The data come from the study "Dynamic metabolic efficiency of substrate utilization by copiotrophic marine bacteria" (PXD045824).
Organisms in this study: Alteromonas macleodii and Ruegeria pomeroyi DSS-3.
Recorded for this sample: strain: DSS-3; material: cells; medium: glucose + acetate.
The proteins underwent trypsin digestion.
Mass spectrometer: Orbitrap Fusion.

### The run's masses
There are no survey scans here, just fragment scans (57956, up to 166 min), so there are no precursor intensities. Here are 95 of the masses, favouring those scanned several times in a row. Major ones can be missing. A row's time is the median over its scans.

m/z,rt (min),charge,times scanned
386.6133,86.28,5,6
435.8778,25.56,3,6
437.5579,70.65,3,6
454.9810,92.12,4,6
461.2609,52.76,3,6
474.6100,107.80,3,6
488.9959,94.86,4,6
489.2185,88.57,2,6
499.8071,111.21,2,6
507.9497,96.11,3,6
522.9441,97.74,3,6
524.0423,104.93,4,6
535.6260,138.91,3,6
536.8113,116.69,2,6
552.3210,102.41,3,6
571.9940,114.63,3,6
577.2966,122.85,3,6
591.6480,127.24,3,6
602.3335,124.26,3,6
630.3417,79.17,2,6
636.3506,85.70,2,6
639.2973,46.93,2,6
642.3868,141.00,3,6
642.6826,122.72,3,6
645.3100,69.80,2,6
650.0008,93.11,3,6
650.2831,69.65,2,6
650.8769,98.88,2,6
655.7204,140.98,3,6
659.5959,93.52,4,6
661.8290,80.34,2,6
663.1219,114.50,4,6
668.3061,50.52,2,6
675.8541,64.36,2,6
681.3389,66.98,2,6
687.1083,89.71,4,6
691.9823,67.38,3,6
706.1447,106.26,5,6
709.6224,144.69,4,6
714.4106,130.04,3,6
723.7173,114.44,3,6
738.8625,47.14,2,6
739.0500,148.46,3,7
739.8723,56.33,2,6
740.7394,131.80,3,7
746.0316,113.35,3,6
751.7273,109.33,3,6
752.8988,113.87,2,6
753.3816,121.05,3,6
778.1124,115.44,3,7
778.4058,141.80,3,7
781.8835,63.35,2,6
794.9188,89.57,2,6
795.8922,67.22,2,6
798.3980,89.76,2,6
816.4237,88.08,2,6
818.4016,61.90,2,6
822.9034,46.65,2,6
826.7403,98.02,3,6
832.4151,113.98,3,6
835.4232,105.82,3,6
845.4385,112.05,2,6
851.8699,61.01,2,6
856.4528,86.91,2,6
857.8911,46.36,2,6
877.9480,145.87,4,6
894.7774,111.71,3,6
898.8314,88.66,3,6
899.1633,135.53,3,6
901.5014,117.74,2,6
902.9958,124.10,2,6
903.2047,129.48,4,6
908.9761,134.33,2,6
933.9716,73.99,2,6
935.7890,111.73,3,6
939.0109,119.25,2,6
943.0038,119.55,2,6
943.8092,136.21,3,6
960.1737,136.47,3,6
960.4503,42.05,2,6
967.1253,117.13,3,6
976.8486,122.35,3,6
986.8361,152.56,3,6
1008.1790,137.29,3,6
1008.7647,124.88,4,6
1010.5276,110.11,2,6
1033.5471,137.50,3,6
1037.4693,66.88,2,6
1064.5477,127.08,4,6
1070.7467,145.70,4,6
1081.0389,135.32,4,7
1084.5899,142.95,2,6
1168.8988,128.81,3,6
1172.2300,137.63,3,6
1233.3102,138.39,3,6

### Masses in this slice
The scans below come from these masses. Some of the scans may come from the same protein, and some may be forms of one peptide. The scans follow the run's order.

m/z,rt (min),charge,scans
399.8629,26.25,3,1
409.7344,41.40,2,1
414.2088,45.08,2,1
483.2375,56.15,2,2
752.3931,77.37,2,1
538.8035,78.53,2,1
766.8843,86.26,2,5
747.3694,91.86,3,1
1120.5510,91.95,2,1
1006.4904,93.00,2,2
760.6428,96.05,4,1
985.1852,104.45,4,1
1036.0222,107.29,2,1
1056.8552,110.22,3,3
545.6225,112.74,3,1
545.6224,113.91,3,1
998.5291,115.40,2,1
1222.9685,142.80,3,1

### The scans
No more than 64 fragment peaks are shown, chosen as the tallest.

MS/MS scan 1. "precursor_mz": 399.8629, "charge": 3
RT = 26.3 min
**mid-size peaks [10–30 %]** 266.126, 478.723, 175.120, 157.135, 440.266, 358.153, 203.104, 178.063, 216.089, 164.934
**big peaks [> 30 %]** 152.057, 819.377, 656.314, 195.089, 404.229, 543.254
Matched peaks: 175.120 is y1; 404.229 is y4; 656.314 is y6; 819.377 is y7; 478.723 is y8²⁺; 157.135 is a2; 195.089 is int(GH); 266.126 is int(AGH); 358.153 is int(GHY)
Match: LAGHYHDTAGR
Est. probability: 0.99
Also possible: nothing close

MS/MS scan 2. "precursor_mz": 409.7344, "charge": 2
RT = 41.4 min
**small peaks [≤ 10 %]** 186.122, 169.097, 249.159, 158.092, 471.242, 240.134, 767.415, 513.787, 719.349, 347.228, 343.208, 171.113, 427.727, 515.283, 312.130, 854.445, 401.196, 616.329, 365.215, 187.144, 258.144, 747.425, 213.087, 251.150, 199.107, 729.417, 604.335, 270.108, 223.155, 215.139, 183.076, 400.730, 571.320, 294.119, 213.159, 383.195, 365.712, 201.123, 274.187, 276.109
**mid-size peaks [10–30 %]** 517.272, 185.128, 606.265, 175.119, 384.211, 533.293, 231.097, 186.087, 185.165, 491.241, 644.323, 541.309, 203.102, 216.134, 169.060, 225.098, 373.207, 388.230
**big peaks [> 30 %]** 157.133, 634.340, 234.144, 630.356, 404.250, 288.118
Matched peaks: 234.144 is y2; 347.228 is y3; 404.250 is y4; 533.293 is y5; 634.340 is y6; 747.425 is y7; 185.128 is b2; 216.134 is y2-H2O; 515.283 is y5-H2O; 258.144 is y5-H2O²⁺; 616.329 is y6-H2O; 729.417 is y7-H2O; 157.133 is a2; 400.730 is parent-H2O²⁺; 171.113 is int(GL); 187.144 is int(LT-CO); 201.123 is int(LS); 203.102 is int(TE-CO); 213.087 is int(TE-H2O); 215.139 is int(LT); 231.097 is int(TE); 270.108 is int(TEG-H2O); 288.118 is int(TEG)
Match: ALTEGLSK
Est. probability: 0.99
Also possible: nothing close
Looks chimeric with: ANVSSHLENVR (3+), giving 175.119 is y1; 186.087 is b2; 274.187 is y2; 388.230 is y3; 517.272 is y4; 630.356 is y5; 767.415 is y6; 854.445 is y7

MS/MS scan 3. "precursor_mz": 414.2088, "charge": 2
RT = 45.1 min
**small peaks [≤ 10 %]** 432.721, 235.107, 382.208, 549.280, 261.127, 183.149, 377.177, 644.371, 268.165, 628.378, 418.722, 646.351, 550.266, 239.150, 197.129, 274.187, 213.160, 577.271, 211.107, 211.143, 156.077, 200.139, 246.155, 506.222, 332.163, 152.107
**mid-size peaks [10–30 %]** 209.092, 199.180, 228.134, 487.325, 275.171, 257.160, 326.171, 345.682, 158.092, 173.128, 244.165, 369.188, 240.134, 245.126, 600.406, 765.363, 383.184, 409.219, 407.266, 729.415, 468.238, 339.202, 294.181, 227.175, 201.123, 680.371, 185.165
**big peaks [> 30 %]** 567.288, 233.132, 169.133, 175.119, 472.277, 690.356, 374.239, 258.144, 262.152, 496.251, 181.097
Matched peaks: 175.119 is y1; 262.152 is y2; 409.219 is y3; 496.251 is y4; 567.288 is y5; 680.371 is y6; 261.127 is b2; 332.163 is b3; 158.092 is y1-NH3; 245.126 is y2-NH3; 549.280 is y5-H2O; 550.266 is y5-NH3; 197.129 is b2-CH4SO; 268.165 is b3-CH4SO; 233.132 is a2; 382.208 is parent-CH4SO²⁺
Match: M(+15.99)IASFSR
Est. probability: 0.99
Also possible: nothing close

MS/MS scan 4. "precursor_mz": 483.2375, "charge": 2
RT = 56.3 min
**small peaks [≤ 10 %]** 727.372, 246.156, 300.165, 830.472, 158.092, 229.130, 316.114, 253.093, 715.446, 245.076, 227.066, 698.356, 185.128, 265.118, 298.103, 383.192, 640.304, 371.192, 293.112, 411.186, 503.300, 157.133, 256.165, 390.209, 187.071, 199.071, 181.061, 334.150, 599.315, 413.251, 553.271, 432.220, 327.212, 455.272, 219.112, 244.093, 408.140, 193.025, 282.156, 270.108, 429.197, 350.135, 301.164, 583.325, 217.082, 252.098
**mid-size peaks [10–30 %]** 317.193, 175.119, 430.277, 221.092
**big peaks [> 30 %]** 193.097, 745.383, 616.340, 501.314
Matched peaks: 175.119 is y1; 246.156 is y2; 317.193 is y3; 430.277 is y4; 501.314 is y5; 616.340 is y6; 745.383 is y7; 221.092 is b2; 350.135 is b3; 158.092 is y1-NH3; 229.130 is y2-NH3; 300.165 is y3-NH3; 413.251 is y4-NH3; 599.315 is y6-NH3; 727.372 is y7-H2O; 193.097 is a2; 157.133 is int(AL-CO); 185.128 is int(AL); 187.071 is int(DA); 217.082 is int(ED-CO); 227.066 is int(ED-H2O); 245.076 is int(ED); 256.165 is int(ALA); 265.118 is int(YE-CO); 293.112 is int(YE); 298.103 is int(EDA-H2O); 316.114 is int(EDA); 371.192 is int(DALA); 408.140 is int(YED); 429.197 is int(EDAL)
Match: GYEDALAAR
Est. probability: 0.99
Also possible: nothing close

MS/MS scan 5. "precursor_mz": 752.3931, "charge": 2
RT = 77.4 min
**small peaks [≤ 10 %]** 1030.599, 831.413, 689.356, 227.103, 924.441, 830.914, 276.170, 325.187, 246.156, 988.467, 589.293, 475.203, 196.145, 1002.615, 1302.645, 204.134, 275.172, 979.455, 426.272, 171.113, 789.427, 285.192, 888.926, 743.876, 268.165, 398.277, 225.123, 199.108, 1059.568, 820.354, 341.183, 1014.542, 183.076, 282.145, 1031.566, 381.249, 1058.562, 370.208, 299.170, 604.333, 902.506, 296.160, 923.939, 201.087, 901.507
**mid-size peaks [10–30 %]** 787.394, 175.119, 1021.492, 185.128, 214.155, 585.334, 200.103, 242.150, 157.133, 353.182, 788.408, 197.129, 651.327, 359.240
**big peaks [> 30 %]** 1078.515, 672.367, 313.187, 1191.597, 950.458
Matched peaks: 175.119 is y1; 246.156 is y2; 359.240 is y3; 585.334 is y5; 672.367 is y6; 787.394 is y7; 950.458 is y8; 1021.492 is y9; 1078.515 is y10; 1191.597 is y11; 185.128 is b2; 313.187 is b3; 426.272 is b4; 651.327 is y12-H2O²⁺; 296.160 is b3-NH3; 157.133 is a2; 285.192 is a3; 398.277 is a4; 743.876 is parent-NH3²⁺; 171.113 is int(LG); 199.108 is int(PE-CO); 200.103 is int(AQ); 214.155 is int(QL-CO); 227.103 is int(PE); 242.150 is int(QL); 299.170 is int(QLG); 370.208 is int(AQLG)
Match: LAQLGAYDSPEIAR
Est. probability: 0.99
Also possible: nothing close

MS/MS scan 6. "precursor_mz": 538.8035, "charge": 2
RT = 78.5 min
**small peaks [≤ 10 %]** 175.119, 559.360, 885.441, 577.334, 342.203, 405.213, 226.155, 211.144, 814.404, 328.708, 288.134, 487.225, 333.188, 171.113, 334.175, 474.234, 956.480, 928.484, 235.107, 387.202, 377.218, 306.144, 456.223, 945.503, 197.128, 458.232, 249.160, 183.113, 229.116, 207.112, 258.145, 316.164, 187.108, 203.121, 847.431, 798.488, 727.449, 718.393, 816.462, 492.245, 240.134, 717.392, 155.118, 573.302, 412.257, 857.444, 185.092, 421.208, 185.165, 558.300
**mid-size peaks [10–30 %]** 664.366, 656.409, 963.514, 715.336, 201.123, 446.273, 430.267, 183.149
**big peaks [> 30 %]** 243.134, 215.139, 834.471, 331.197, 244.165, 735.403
Matched peaks: 244.165 is y2; 331.197 is y3; 430.267 is y4; 577.334 is y5; 664.366 is y6; 735.403 is y7; 834.471 is y8; 963.514 is y9; 243.134 is b2; 342.203 is b3; 226.155 is y2-H2O; 412.257 is y4-H2O; 717.392 is y7-H2O; 816.462 is y8-H2O; 945.503 is y9-H2O; 215.139 is a2; 171.113 is int(VA); 185.092 is int(SP); 187.108 is int(VS); 207.112 is int(SF-CO); 235.107 is int(SF); 240.134 is int(VAS-H2O); 258.145 is int(VAS); 288.134 is int(ASF-H2O); 306.144 is int(ASF); 316.164 is int(SFV-H2O); 334.175 is int(SFV); 405.213 is int(VASF); 421.208 is int(SFVS)
Match: IEVASFVSPK
Est. probability: 0.99
Also possible: nothing close
Looks chimeric with: DISRQDVAAPLLSAR (3+), giving 175.119 is y1; 229.116 is b2; 333.188 is y3; 446.273 is y4; 656.409 is y6; 715.336 is b6; 727.449 is y7; 798.488 is y8; 814.404 is b7; 885.441 is b8; 956.480 is b9

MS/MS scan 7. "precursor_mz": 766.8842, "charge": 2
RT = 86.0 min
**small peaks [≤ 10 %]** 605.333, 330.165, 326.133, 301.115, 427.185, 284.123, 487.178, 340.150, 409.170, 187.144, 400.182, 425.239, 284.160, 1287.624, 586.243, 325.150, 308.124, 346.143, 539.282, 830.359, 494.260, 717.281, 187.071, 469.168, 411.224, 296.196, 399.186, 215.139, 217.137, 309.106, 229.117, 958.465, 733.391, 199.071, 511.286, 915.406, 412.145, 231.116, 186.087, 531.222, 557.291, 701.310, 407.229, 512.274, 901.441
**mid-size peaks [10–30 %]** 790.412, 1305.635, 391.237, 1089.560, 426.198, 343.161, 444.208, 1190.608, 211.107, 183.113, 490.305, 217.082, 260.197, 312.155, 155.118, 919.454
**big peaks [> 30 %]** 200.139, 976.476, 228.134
Matched peaks: 260.197 is y2; 391.237 is y3; 490.305 is y4; 605.333 is y5; 733.391 is y6; 790.412 is y7; 919.454 is y8; 976.476 is y9; 1089.560 is y10; 1190.608 is y11; 1305.635 is y12; 228.134 is b2; 343.161 is b3; 444.208 is b4; 557.291 is b5; 901.441 is y8-H2O; 958.465 is y9-H2O; 1287.624 is y12-H2O; 211.107 is b2-NH3; 325.150 is b3-H2O; 326.133 is b3-NH3; 426.198 is b4-H2O; 427.185 is b4-NH3; 539.282 is b5-H2O; 200.139 is a2; 186.087 is int(GQ); 187.071 is int(GE); 187.144 is int(TL-CO); 199.071 is int(DT-H2O); 215.139 is int(TL); 217.082 is int(DT); 229.117 is int(LD); 231.116 is int(VM); 301.115 is int(GQD); 312.155 is int(LDT-H2O); 330.165 is int(LDT); 346.143 is int(DVM); 400.182 is int(GQDV)
Match: NLDTLGEGQDVMLK
Est. probability: 0.99
Also possible: nothing close

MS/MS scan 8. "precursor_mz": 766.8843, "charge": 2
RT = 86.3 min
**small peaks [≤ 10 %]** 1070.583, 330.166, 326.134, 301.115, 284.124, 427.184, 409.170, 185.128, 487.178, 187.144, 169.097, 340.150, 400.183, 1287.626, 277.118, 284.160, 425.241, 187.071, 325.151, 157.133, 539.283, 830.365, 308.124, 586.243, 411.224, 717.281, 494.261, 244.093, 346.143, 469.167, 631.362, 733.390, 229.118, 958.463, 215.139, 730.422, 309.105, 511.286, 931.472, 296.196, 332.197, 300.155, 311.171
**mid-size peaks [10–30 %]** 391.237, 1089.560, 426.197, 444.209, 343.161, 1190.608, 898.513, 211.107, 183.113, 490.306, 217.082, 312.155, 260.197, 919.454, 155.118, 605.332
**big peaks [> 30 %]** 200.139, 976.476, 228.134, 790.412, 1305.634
The same precursor as scan 7 and at about the same time. Shared peaks include that scan's y5, y6, y7, y8, y9, y10, y11 and y12.
Matched peaks: 260.197 is y2; 391.237 is y3; 490.306 is y4; 605.332 is y5; 733.390 is y6; 790.412 is y7; 919.454 is y8; 976.476 is y9; 1089.560 is y10; 1190.608 is y11; 1305.634 is y12; 228.134 is b2; 343.161 is b3; 444.209 is b4; 958.463 is y9-H2O; 1287.626 is y12-H2O; 211.107 is b2-NH3; 325.151 is b3-H2O; 326.134 is b3-NH3; 426.197 is b4-H2O; 427.184 is b4-NH3; 539.283 is b5-H2O; 200.139 is a2; 187.071 is int(GE); 187.144 is int(TL-CO); 215.139 is int(TL); 217.082 is int(DT); 229.118 is int(LD); 244.093 is int(QD); 300.155 is int(LGE); 301.115 is int(GQD); 312.155 is int(LDT-H2O); 330.166 is int(LDT); 346.143 is int(DVM); 400.183 is int(GQDV)
Match: NLDTLGEGQDVMLK
Est. probability: 0.99
Also possible: nothing close

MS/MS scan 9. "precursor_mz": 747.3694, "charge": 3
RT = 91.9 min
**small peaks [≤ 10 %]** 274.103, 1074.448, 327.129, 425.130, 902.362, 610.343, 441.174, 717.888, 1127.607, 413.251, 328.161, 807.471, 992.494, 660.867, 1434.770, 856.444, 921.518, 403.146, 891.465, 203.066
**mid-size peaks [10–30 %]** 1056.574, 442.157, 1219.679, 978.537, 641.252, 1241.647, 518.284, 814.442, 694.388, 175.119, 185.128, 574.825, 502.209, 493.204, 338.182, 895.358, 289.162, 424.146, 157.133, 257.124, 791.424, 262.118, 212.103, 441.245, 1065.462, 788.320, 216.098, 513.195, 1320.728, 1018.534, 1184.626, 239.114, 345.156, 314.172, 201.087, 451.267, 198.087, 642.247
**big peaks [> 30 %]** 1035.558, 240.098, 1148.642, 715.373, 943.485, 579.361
Matched peaks: 175.119 is y1; 338.182 is y2; 451.267 is y3; 579.361 is y4; 694.388 is y5; 807.471 is y6; 921.518 is y7; 978.537 is y8; 1035.558 is y9; 518.284 is y9²⁺; 1148.642 is y10; 574.825 is y10²⁺; 1219.679 is y11; 610.343 is y11²⁺; 1320.728 is y12; 660.867 is y12²⁺; 1434.770 is y13; 717.888 is y13²⁺; 791.424 is y14²⁺; 891.465 is y16²⁺; 992.494 is y18²⁺; 257.124 is b2; 1018.534 is y9-NH3; 239.114 is b2-H2O; 240.098 is b2-NH3; 327.129 is b3-NH3; 441.174 is b4-H2O; 442.157 is b4-NH3; 513.195 is b5-NH3; 641.252 is b6-H2O; 788.320 is b7-H2O; 902.362 is b8-H2O; 1074.448 is b10-H2O; 157.133 is int(AL-CO); 185.128 is int(AL); 198.087 is int(QS-H2O); 201.087 is int(AE); 203.066 is int(SD); 216.098 is int(QS); 262.118 is int(FN); 274.103 is int(SDA); 403.146 is int(SDAE)
Match: QQSDAEFNTALGGNIDKIYR
Est. probability: 0.99
Also possible: nothing close

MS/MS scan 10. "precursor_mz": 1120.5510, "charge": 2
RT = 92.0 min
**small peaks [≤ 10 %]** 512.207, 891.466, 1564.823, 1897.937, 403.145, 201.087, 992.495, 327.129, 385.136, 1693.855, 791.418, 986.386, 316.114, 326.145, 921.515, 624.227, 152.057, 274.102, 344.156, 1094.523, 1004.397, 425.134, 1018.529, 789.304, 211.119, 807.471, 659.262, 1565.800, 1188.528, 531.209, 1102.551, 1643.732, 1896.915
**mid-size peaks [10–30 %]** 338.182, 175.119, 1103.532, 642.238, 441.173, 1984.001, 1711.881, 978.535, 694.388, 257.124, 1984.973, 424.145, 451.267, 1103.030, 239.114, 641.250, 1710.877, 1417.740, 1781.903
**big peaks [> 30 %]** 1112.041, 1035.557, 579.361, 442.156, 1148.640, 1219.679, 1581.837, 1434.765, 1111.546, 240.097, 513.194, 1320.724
Same neutral mass as scan 9, in a different charge state and at about the same time. Recurring here: that scan's y9, y10, y11, y12, y13, y14²⁺, y16²⁺ and y18²⁺.
Matched peaks: 175.119 is y1; 338.182 is y2; 451.267 is y3; 579.361 is y4; 694.388 is y5; 807.471 is y6; 921.515 is y7; 978.535 is y8; 1035.557 is y9; 1148.640 is y10; 1219.679 is y11; 1320.724 is y12; 1434.765 is y13; 1581.837 is y14; 791.418 is y14²⁺; 1710.877 is y15; 1781.903 is y16; 891.466 is y16²⁺; 992.495 is y18²⁺; 257.124 is b2; 344.156 is b3; 659.262 is b6; 1018.529 is y9-NH3; 1417.740 is y13-NH3; 1564.823 is y14-NH3; 1693.855 is y15-NH3; 239.114 is b2-H2O; 240.097 is b2-NH3; 326.145 is b3-H2O; 327.129 is b3-NH3; 441.173 is b4-H2O; 442.156 is b4-NH3; 512.207 is b5-H2O; 513.194 is b5-NH3; 641.250 is b6-H2O; 642.238 is b6-NH3; 789.304 is b7-NH3; 1004.397 is b9-NH3; 1643.732 is b16-H2O; 1111.546 is parent-H2O²⁺; 1112.041 is parent-NH3²⁺; 201.087 is int(AE); 274.102 is int(SDA); 316.114 is int(DAE); 403.145 is int(SDAE); 1711.881 is y15+i
Match: QQSDAEFNTALGGNIDKIYR
Est. probability: 0.99
Also possible: nothing close

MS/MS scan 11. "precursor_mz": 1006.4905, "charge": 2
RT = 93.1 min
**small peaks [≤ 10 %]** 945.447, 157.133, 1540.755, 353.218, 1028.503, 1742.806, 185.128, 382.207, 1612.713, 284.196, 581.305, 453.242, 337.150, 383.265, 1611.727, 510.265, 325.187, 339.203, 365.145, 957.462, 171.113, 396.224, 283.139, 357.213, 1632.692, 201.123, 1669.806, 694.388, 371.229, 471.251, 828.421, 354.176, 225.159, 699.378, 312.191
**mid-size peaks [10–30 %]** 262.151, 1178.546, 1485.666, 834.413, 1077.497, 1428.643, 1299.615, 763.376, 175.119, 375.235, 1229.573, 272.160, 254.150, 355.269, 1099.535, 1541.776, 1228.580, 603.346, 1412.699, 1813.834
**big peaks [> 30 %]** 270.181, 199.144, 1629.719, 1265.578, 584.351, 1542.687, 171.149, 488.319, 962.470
Matched peaks: 175.119 is y1; 262.151 is y2; 375.235 is y3; 488.319 is y4; 603.346 is y5; 763.376 is y6; 834.413 is y7; 962.470 is y8; 1077.497 is y9; 1265.578 is y11; 1428.643 is y12; 1485.666 is y13; 1542.687 is y14; 1629.719 is y15; 1742.806 is y16; 1813.834 is y17; 199.144 is b2; 270.181 is b3; 383.265 is b4; 945.447 is y8-NH3; 171.149 is a2; 355.269 is a4; 157.133 is int(AL-CO); 171.113 is int(VA); 185.128 is int(AL); 201.123 is int(LS); 254.150 is int(ALS-H2O); 272.160 is int(ALS); 284.196 is int(VAL); 365.145 is int(SGGY); 371.229 is int(VALS)
Match: VVALSGGYSTDQAC(+57.02)DLLSR
Est. probability: 0.99
Also possible: nothing close

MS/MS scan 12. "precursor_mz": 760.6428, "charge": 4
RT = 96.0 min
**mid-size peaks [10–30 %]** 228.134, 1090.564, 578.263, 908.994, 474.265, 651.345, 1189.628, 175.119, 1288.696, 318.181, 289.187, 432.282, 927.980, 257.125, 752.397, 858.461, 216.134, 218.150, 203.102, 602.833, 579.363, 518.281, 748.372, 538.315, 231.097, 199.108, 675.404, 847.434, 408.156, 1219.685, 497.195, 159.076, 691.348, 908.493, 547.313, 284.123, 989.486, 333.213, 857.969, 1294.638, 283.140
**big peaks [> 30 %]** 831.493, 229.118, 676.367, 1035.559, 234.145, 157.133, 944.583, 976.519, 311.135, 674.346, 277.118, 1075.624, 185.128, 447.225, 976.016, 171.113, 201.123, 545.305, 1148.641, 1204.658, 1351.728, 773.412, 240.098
Compared with scan 10, the neutral mass is about 799.45 Da heavier. The peaks in common include that scan's y1, y4, y9, y10 and y11.
Matched peaks: 175.119 is y1; 579.363 is y4; 1035.559 is y9; 518.281 is y9²⁺; 1148.641 is y10; 1219.685 is y11; 185.128 is b2; 847.434 is y15-NH3²⁺; 157.133 is a2
Match: ALTEGLSKQQSDAEFNTALGGNIDKIYR
Est. probability: 0.60
Also possible: another sequence or form, probability 0.40
Looks chimeric with: AVFEMLGVKDVVSK (2+), giving 171.113 is b2; 234.145 is y2; 318.181 is b3; 333.213 is y3; 432.282 is y4; 447.225 is b4; 578.263 is b5; 675.404 is y6; 691.348 is b6; 748.372 is b7; 831.493 is y8; 944.583 is y9; 1075.624 is y10; 1090.564 is b10; 1189.628 is b11; 1204.658 is y11; 1288.696 is b12; 1351.728 is y12

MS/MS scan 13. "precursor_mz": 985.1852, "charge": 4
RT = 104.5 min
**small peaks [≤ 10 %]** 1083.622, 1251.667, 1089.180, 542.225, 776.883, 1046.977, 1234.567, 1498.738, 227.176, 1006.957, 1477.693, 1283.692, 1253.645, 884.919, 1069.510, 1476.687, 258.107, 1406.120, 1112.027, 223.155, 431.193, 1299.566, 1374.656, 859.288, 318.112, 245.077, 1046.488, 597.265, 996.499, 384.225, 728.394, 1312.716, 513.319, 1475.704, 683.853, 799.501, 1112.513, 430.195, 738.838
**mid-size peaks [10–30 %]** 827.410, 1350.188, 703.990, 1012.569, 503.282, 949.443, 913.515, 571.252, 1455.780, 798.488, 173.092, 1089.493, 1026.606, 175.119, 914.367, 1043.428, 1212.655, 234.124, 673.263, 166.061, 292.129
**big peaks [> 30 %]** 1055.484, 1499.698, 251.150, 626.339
Matched peaks: 175.119 is y1; 513.319 is y5; 1251.667 is y12; 626.339 is y12²⁺; 683.853 is y13²⁺; 776.883 is y15²⁺; 827.410 is y16²⁺; 884.919 is y17²⁺; 949.443 is y18²⁺; 1006.957 is y19²⁺; 1055.484 is y20²⁺; 703.990 is y20³⁺; 1112.027 is y21²⁺; 542.225 is b4; 673.263 is b5; 1046.488 is y20-H2O²⁺; 1046.977 is y20-NH3²⁺; 571.252 is int(PGMGLD)
Match: YSYQMPGMGLDVEDEIPDEDTGEDYGHAPGRPGLAR
Est. probability: 0.90
Also possible: nothing close

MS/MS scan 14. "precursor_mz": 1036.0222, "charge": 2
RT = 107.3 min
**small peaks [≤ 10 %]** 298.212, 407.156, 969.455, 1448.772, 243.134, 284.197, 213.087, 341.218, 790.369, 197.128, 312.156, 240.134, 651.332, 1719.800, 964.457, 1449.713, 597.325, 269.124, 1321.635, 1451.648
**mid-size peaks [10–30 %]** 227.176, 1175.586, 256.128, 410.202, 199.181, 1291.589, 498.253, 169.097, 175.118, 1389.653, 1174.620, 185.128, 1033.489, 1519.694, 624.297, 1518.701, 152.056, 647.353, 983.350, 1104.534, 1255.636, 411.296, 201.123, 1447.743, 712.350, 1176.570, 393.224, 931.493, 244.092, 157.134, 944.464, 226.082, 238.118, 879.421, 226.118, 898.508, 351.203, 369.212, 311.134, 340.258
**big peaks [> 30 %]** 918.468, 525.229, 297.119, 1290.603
Matched peaks: 175.118 is y1; 393.224 is y3; 918.468 is y8; 1033.489 is y9; 1104.534 is y10; 1175.586 is y11; 1290.603 is y12; 1389.653 is y13; 1518.701 is y14; 185.128 is b2; 157.134 is a2; 238.118 is int(PAS-H2O); 256.128 is int(PAS); 369.212 is int(IPAS); 498.253 is int(PASLE); 597.325 is int(PASLEV); 1519.694 is y14+i
Match: AIPASLEVDAADPEAVEAFR
Est. probability: 0.95
Also possible: nothing close

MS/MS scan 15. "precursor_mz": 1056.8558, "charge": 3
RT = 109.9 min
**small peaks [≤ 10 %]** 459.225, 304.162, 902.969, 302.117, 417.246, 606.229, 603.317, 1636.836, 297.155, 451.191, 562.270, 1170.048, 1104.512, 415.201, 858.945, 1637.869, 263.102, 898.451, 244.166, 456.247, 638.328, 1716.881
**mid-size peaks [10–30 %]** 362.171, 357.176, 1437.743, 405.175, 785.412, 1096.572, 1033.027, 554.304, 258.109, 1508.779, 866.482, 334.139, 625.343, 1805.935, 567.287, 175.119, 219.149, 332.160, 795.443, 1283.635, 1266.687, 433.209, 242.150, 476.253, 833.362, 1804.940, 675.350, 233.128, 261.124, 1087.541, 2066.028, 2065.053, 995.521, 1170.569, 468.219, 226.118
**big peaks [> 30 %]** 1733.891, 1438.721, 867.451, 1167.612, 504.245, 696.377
Matched peaks: 175.119 is y1; 304.162 is y2; 417.246 is y3; 554.304 is y4; 625.343 is y5; 696.377 is y6; 795.443 is y7; 866.482 is y8; 995.521 is y9; 1096.572 is y10; 1167.612 is y11; 1266.687 is y12; 1437.743 is y14; 1508.779 is y15; 1636.836 is y17; 1733.891 is y18; 867.451 is y18²⁺; 1804.940 is y19; 902.969 is y19²⁺; 2065.053 is y21; 1033.027 is y21²⁺; 1283.635 is y27²⁺; 362.171 is b3; 433.209 is b4; 504.245 is b5; 603.317 is b6; 1104.512 is b12; 1716.881 is y18-NH3; 858.945 is y18-NH3²⁺; 415.201 is b4-H2O; 219.149 is a2; 476.253 is a5; 226.118 is int(APG); 233.128 is int(PY-CO); 242.150 is int(AAV); 258.109 is int(DAA); 261.124 is int(PY); 263.102 is int(FD); 297.155 is int(APGA); 332.160 is int(PYA); 334.139 is int(FDA); 357.176 is int(DAAV); 405.175 is int(FDAA); 468.219 is int(PGAAGN); 1805.935 is y19+i
Match: VFDAAVGGLGGC(+57.02)PYAPGAAGNVATEAVAAHLER
Est. probability: 0.99
Also possible: nothing close
Looks chimeric with: LFGPM(+15.99)IPEDAQLPAIEEAR (2+), giving 562.270 is b5; 675.350 is b6; 785.412 is y7; 1438.721 is y13

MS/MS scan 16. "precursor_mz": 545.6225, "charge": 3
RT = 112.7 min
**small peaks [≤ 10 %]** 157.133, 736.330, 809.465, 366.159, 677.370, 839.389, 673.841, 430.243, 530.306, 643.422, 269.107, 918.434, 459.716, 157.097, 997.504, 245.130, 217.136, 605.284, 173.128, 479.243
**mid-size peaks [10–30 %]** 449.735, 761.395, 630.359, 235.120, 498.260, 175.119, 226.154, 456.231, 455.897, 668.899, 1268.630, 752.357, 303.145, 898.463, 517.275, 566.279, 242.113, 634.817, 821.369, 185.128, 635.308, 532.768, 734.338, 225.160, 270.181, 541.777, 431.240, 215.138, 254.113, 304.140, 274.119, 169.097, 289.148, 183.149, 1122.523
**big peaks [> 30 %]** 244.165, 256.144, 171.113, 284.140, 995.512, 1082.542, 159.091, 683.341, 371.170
Matched peaks: 244.165 is y2; 430.243 is y3; 517.275 is y4; 630.359 is y5; 761.395 is y6; 898.463 is y7; 449.735 is y7²⁺; 995.512 is y8; 498.260 is y8²⁺; 1082.542 is y9; 541.777 is y9²⁺; 1268.630 is y10; 634.817 is y10²⁺; 683.341 is y11²⁺; 455.897 is y11³⁺; 171.113 is b2; 270.181 is b3; 226.154 is y2-H2O; 532.768 is y9-H2O²⁺; 157.097 is int(GV); 217.136 is int(ML-CO); 235.120 is int(PH); 245.130 is int(ML); 256.144 is int(PW-CO); 269.107 is int(HM); 274.119 is int(WS); 284.140 is int(PW); 366.159 is int(PHM); 371.170 is int(PWS); 479.243 is int(PHML); 566.279 is int(PHMLS); 605.284 is int(PWSPH); 752.357 is int(PHMLSW); 159.091 is imm. W; 456.231 is y11³⁺+i
Match: IGVPWSPHMLSWPK
Est. probability: 0.99
Also possible: nothing close

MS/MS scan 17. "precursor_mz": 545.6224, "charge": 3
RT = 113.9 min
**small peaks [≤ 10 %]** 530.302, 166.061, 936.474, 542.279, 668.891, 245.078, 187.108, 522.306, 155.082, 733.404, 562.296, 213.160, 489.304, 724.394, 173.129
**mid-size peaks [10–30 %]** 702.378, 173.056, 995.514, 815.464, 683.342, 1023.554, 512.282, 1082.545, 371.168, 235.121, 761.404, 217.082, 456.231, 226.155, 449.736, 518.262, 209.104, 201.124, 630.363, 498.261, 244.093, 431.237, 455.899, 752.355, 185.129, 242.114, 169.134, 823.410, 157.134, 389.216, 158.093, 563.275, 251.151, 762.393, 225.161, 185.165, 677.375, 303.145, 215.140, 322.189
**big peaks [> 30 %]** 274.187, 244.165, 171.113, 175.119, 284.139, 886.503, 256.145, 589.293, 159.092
Same precursor as scan 16. The peaks in common include scan 16's y5, y6, y7²⁺, y8, y8²⁺, y9, y11²⁺ and y11³⁺.
Matched peaks: 244.165 is y2; 630.363 is y5; 761.404 is y6; 449.736 is y7²⁺; 995.514 is y8; 498.261 is y8²⁺; 1082.545 is y9; 683.342 is y11²⁺; 455.899 is y11³⁺; 171.113 is b2; 226.155 is y2-H2O; 752.355 is int(PHMLSW); 159.092 is imm. W; 456.231 is y11³⁺+i
Match: IGVPWSPHMLSWPK
Est. probability: 0.99
Also possible: nothing close

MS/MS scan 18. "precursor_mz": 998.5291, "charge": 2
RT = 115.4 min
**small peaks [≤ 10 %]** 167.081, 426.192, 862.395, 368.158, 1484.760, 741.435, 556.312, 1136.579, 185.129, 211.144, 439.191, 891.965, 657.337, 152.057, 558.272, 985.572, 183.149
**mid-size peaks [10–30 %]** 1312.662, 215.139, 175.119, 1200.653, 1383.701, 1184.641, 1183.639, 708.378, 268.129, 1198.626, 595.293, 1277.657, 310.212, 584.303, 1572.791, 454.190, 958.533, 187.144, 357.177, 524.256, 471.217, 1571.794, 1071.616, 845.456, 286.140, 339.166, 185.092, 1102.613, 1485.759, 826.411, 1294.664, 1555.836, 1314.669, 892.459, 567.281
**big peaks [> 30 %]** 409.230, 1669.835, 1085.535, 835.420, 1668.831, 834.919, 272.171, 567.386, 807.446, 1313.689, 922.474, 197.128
Matched peaks: 175.119 is y1; 272.171 is y2; 409.230 is y3; 524.256 is y4; 595.293 is y5; 708.378 is y6; 807.446 is y7; 922.474 is y8; 1085.535 is y9; 1198.626 is y10; 1312.662 is y11; 1383.701 is y12; 1484.760 is y13; 1668.831 is y15; 834.919 is y15²⁺; 215.139 is b2; 826.411 is y15-NH3²⁺; 197.128 is b2-H2O; 310.212 is b3-H2O; 187.144 is a2; 167.081 is int(PS-H2O); 183.149 is int(IP-CO); 185.092 is int(PS); 185.129 is int(LA); 211.144 is int(IP); 268.129 is int(PST-H2O); 286.140 is int(PST); 357.177 is int(PSTA); 471.217 is int(PSTAN); 584.303 is int(PSTANL); 835.420 is y15²⁺+i; 1485.759 is y13+i; 1669.835 is y15+i
Match: LTIPSTANLYDVLADHPR
Est. probability: 0.99
Also possible: nothing close

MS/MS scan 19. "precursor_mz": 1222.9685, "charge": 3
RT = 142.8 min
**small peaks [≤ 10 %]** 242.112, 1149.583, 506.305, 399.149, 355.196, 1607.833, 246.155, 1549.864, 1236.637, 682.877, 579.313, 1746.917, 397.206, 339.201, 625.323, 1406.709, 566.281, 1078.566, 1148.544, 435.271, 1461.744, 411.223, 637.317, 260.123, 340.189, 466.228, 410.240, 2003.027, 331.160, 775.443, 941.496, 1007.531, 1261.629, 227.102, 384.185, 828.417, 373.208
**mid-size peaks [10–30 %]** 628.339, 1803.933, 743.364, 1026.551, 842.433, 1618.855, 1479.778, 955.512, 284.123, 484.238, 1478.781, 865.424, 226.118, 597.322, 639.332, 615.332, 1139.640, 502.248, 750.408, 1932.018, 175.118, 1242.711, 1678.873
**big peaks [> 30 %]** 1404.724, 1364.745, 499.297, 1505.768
Matched peaks: 175.118 is y1; 246.155 is y2; 499.297 is y5; 628.339 is y6; 743.364 is y7; 842.433 is y8; 955.512 is y9; 1026.551 is y10; 1139.640 is y11; 682.877 is y13²⁺; 1478.781 is y14; 1607.833 is y15; 1678.873 is y16; 260.123 is b3; 373.208 is b4; 502.248 is b5; 615.332 is b6; 2003.027 is y19-NH3; 242.112 is b3-H2O; 355.196 is b4-H2O; 484.238 is b5-H2O; 597.322 is b6-H2O; 1461.744 is b14-H2O; 226.118 is int(PQ); 227.102 is int(PE); 284.123 is int(DPA); 339.201 is int(PQL); 397.206 is int(AIDP); 399.149 is int(DPAD); 410.240 is int(PQLA); 411.223 is int(PLEA); 566.281 is int(PEPLE); 637.317 is int(PEPLEA); 639.332 is int(PLEAID); 1479.778 is y14+i
Match: TASIELPEPLEAIDPADLLAENPQLALVDEPGVAR
Est. probability: 0.90
Also possible: nothing close

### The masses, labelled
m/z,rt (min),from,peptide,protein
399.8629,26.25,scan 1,LAGHYHDTAGR,mvaB
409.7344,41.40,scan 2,ALTEGLSK,fda
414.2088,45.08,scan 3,M(+15.99)IASFSR,fda
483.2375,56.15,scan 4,GYEDALAAR,mvaB
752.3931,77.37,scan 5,LAQLGAYDSPEIAR,SPOR domain-containing protein (Q5LQI7)
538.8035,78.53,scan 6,IEVASFVSPK,mvaB
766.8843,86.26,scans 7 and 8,NLDTLGEGQDVMLK,fda
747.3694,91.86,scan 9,QQSDAEFNTALGGNIDKIYR,fda
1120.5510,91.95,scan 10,QQSDAEFNTALGGNIDKIYR,fda
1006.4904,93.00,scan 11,VVALSGGYSTDQAC(+57.02)DLLSR,fda
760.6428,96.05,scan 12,ALTEGLSKQQSDAEFNTALGGNIDKIYR (uncertain),"fda, if the peptide is right"
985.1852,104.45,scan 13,YSYQMPGMGLDVEDEIPDEDTGEDYGHAPGRPGLAR,SPOR domain-containing protein (Q5LQI7)
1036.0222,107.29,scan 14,AIPASLEVDAADPEAVEAFR,SPOR domain-containing protein (Q5LQI7)
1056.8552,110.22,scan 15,VFDAAVGGLGGC(+57.02)PYAPGAAGNVATEAVAAHLER,mvaB
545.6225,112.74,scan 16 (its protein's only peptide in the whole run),IGVPWSPHMLSWPK,Branched-chain amino acid aminotransferase (Q5LWG6) (rests on one peptide)
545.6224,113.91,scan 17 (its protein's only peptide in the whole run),IGVPWSPHMLSWPK,Branched-chain amino acid aminotransferase (Q5LWG6) (rests on one peptide)
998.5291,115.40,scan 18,LTIPSTANLYDVLADHPR,fda
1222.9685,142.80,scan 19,TASIELPEPLEAIDPADLLAENPQLALVDEPGVAR,SPOR domain-containing protein (Q5LQI7)

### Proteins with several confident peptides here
- Scans 1, 4, 6 and 15: 4 peptides of hydroxymethylglutaryl-CoA lyase (mvaB, Q5LPR1). These scans cover residues 43-52, 84-92, 202-212 and 227-259 of its 284 residues.
- Scans 2, 3, 7, 8, 9, 10, 11 and 18: 6 peptides of fructose-bisphosphate aldolase (fda, Q5LS70). These scans cover residues 199-230, 234-252 and 256-290 of its 293 residues. Scan 12 may belong here too.
- Scans 5, 13, 14 and 19: 4 peptides of SPOR domain-containing protein (SPO2503, Q5LQI7). These scans cover residues 62-97, 195-214, 247-281 and 330-343 of its 408 residues.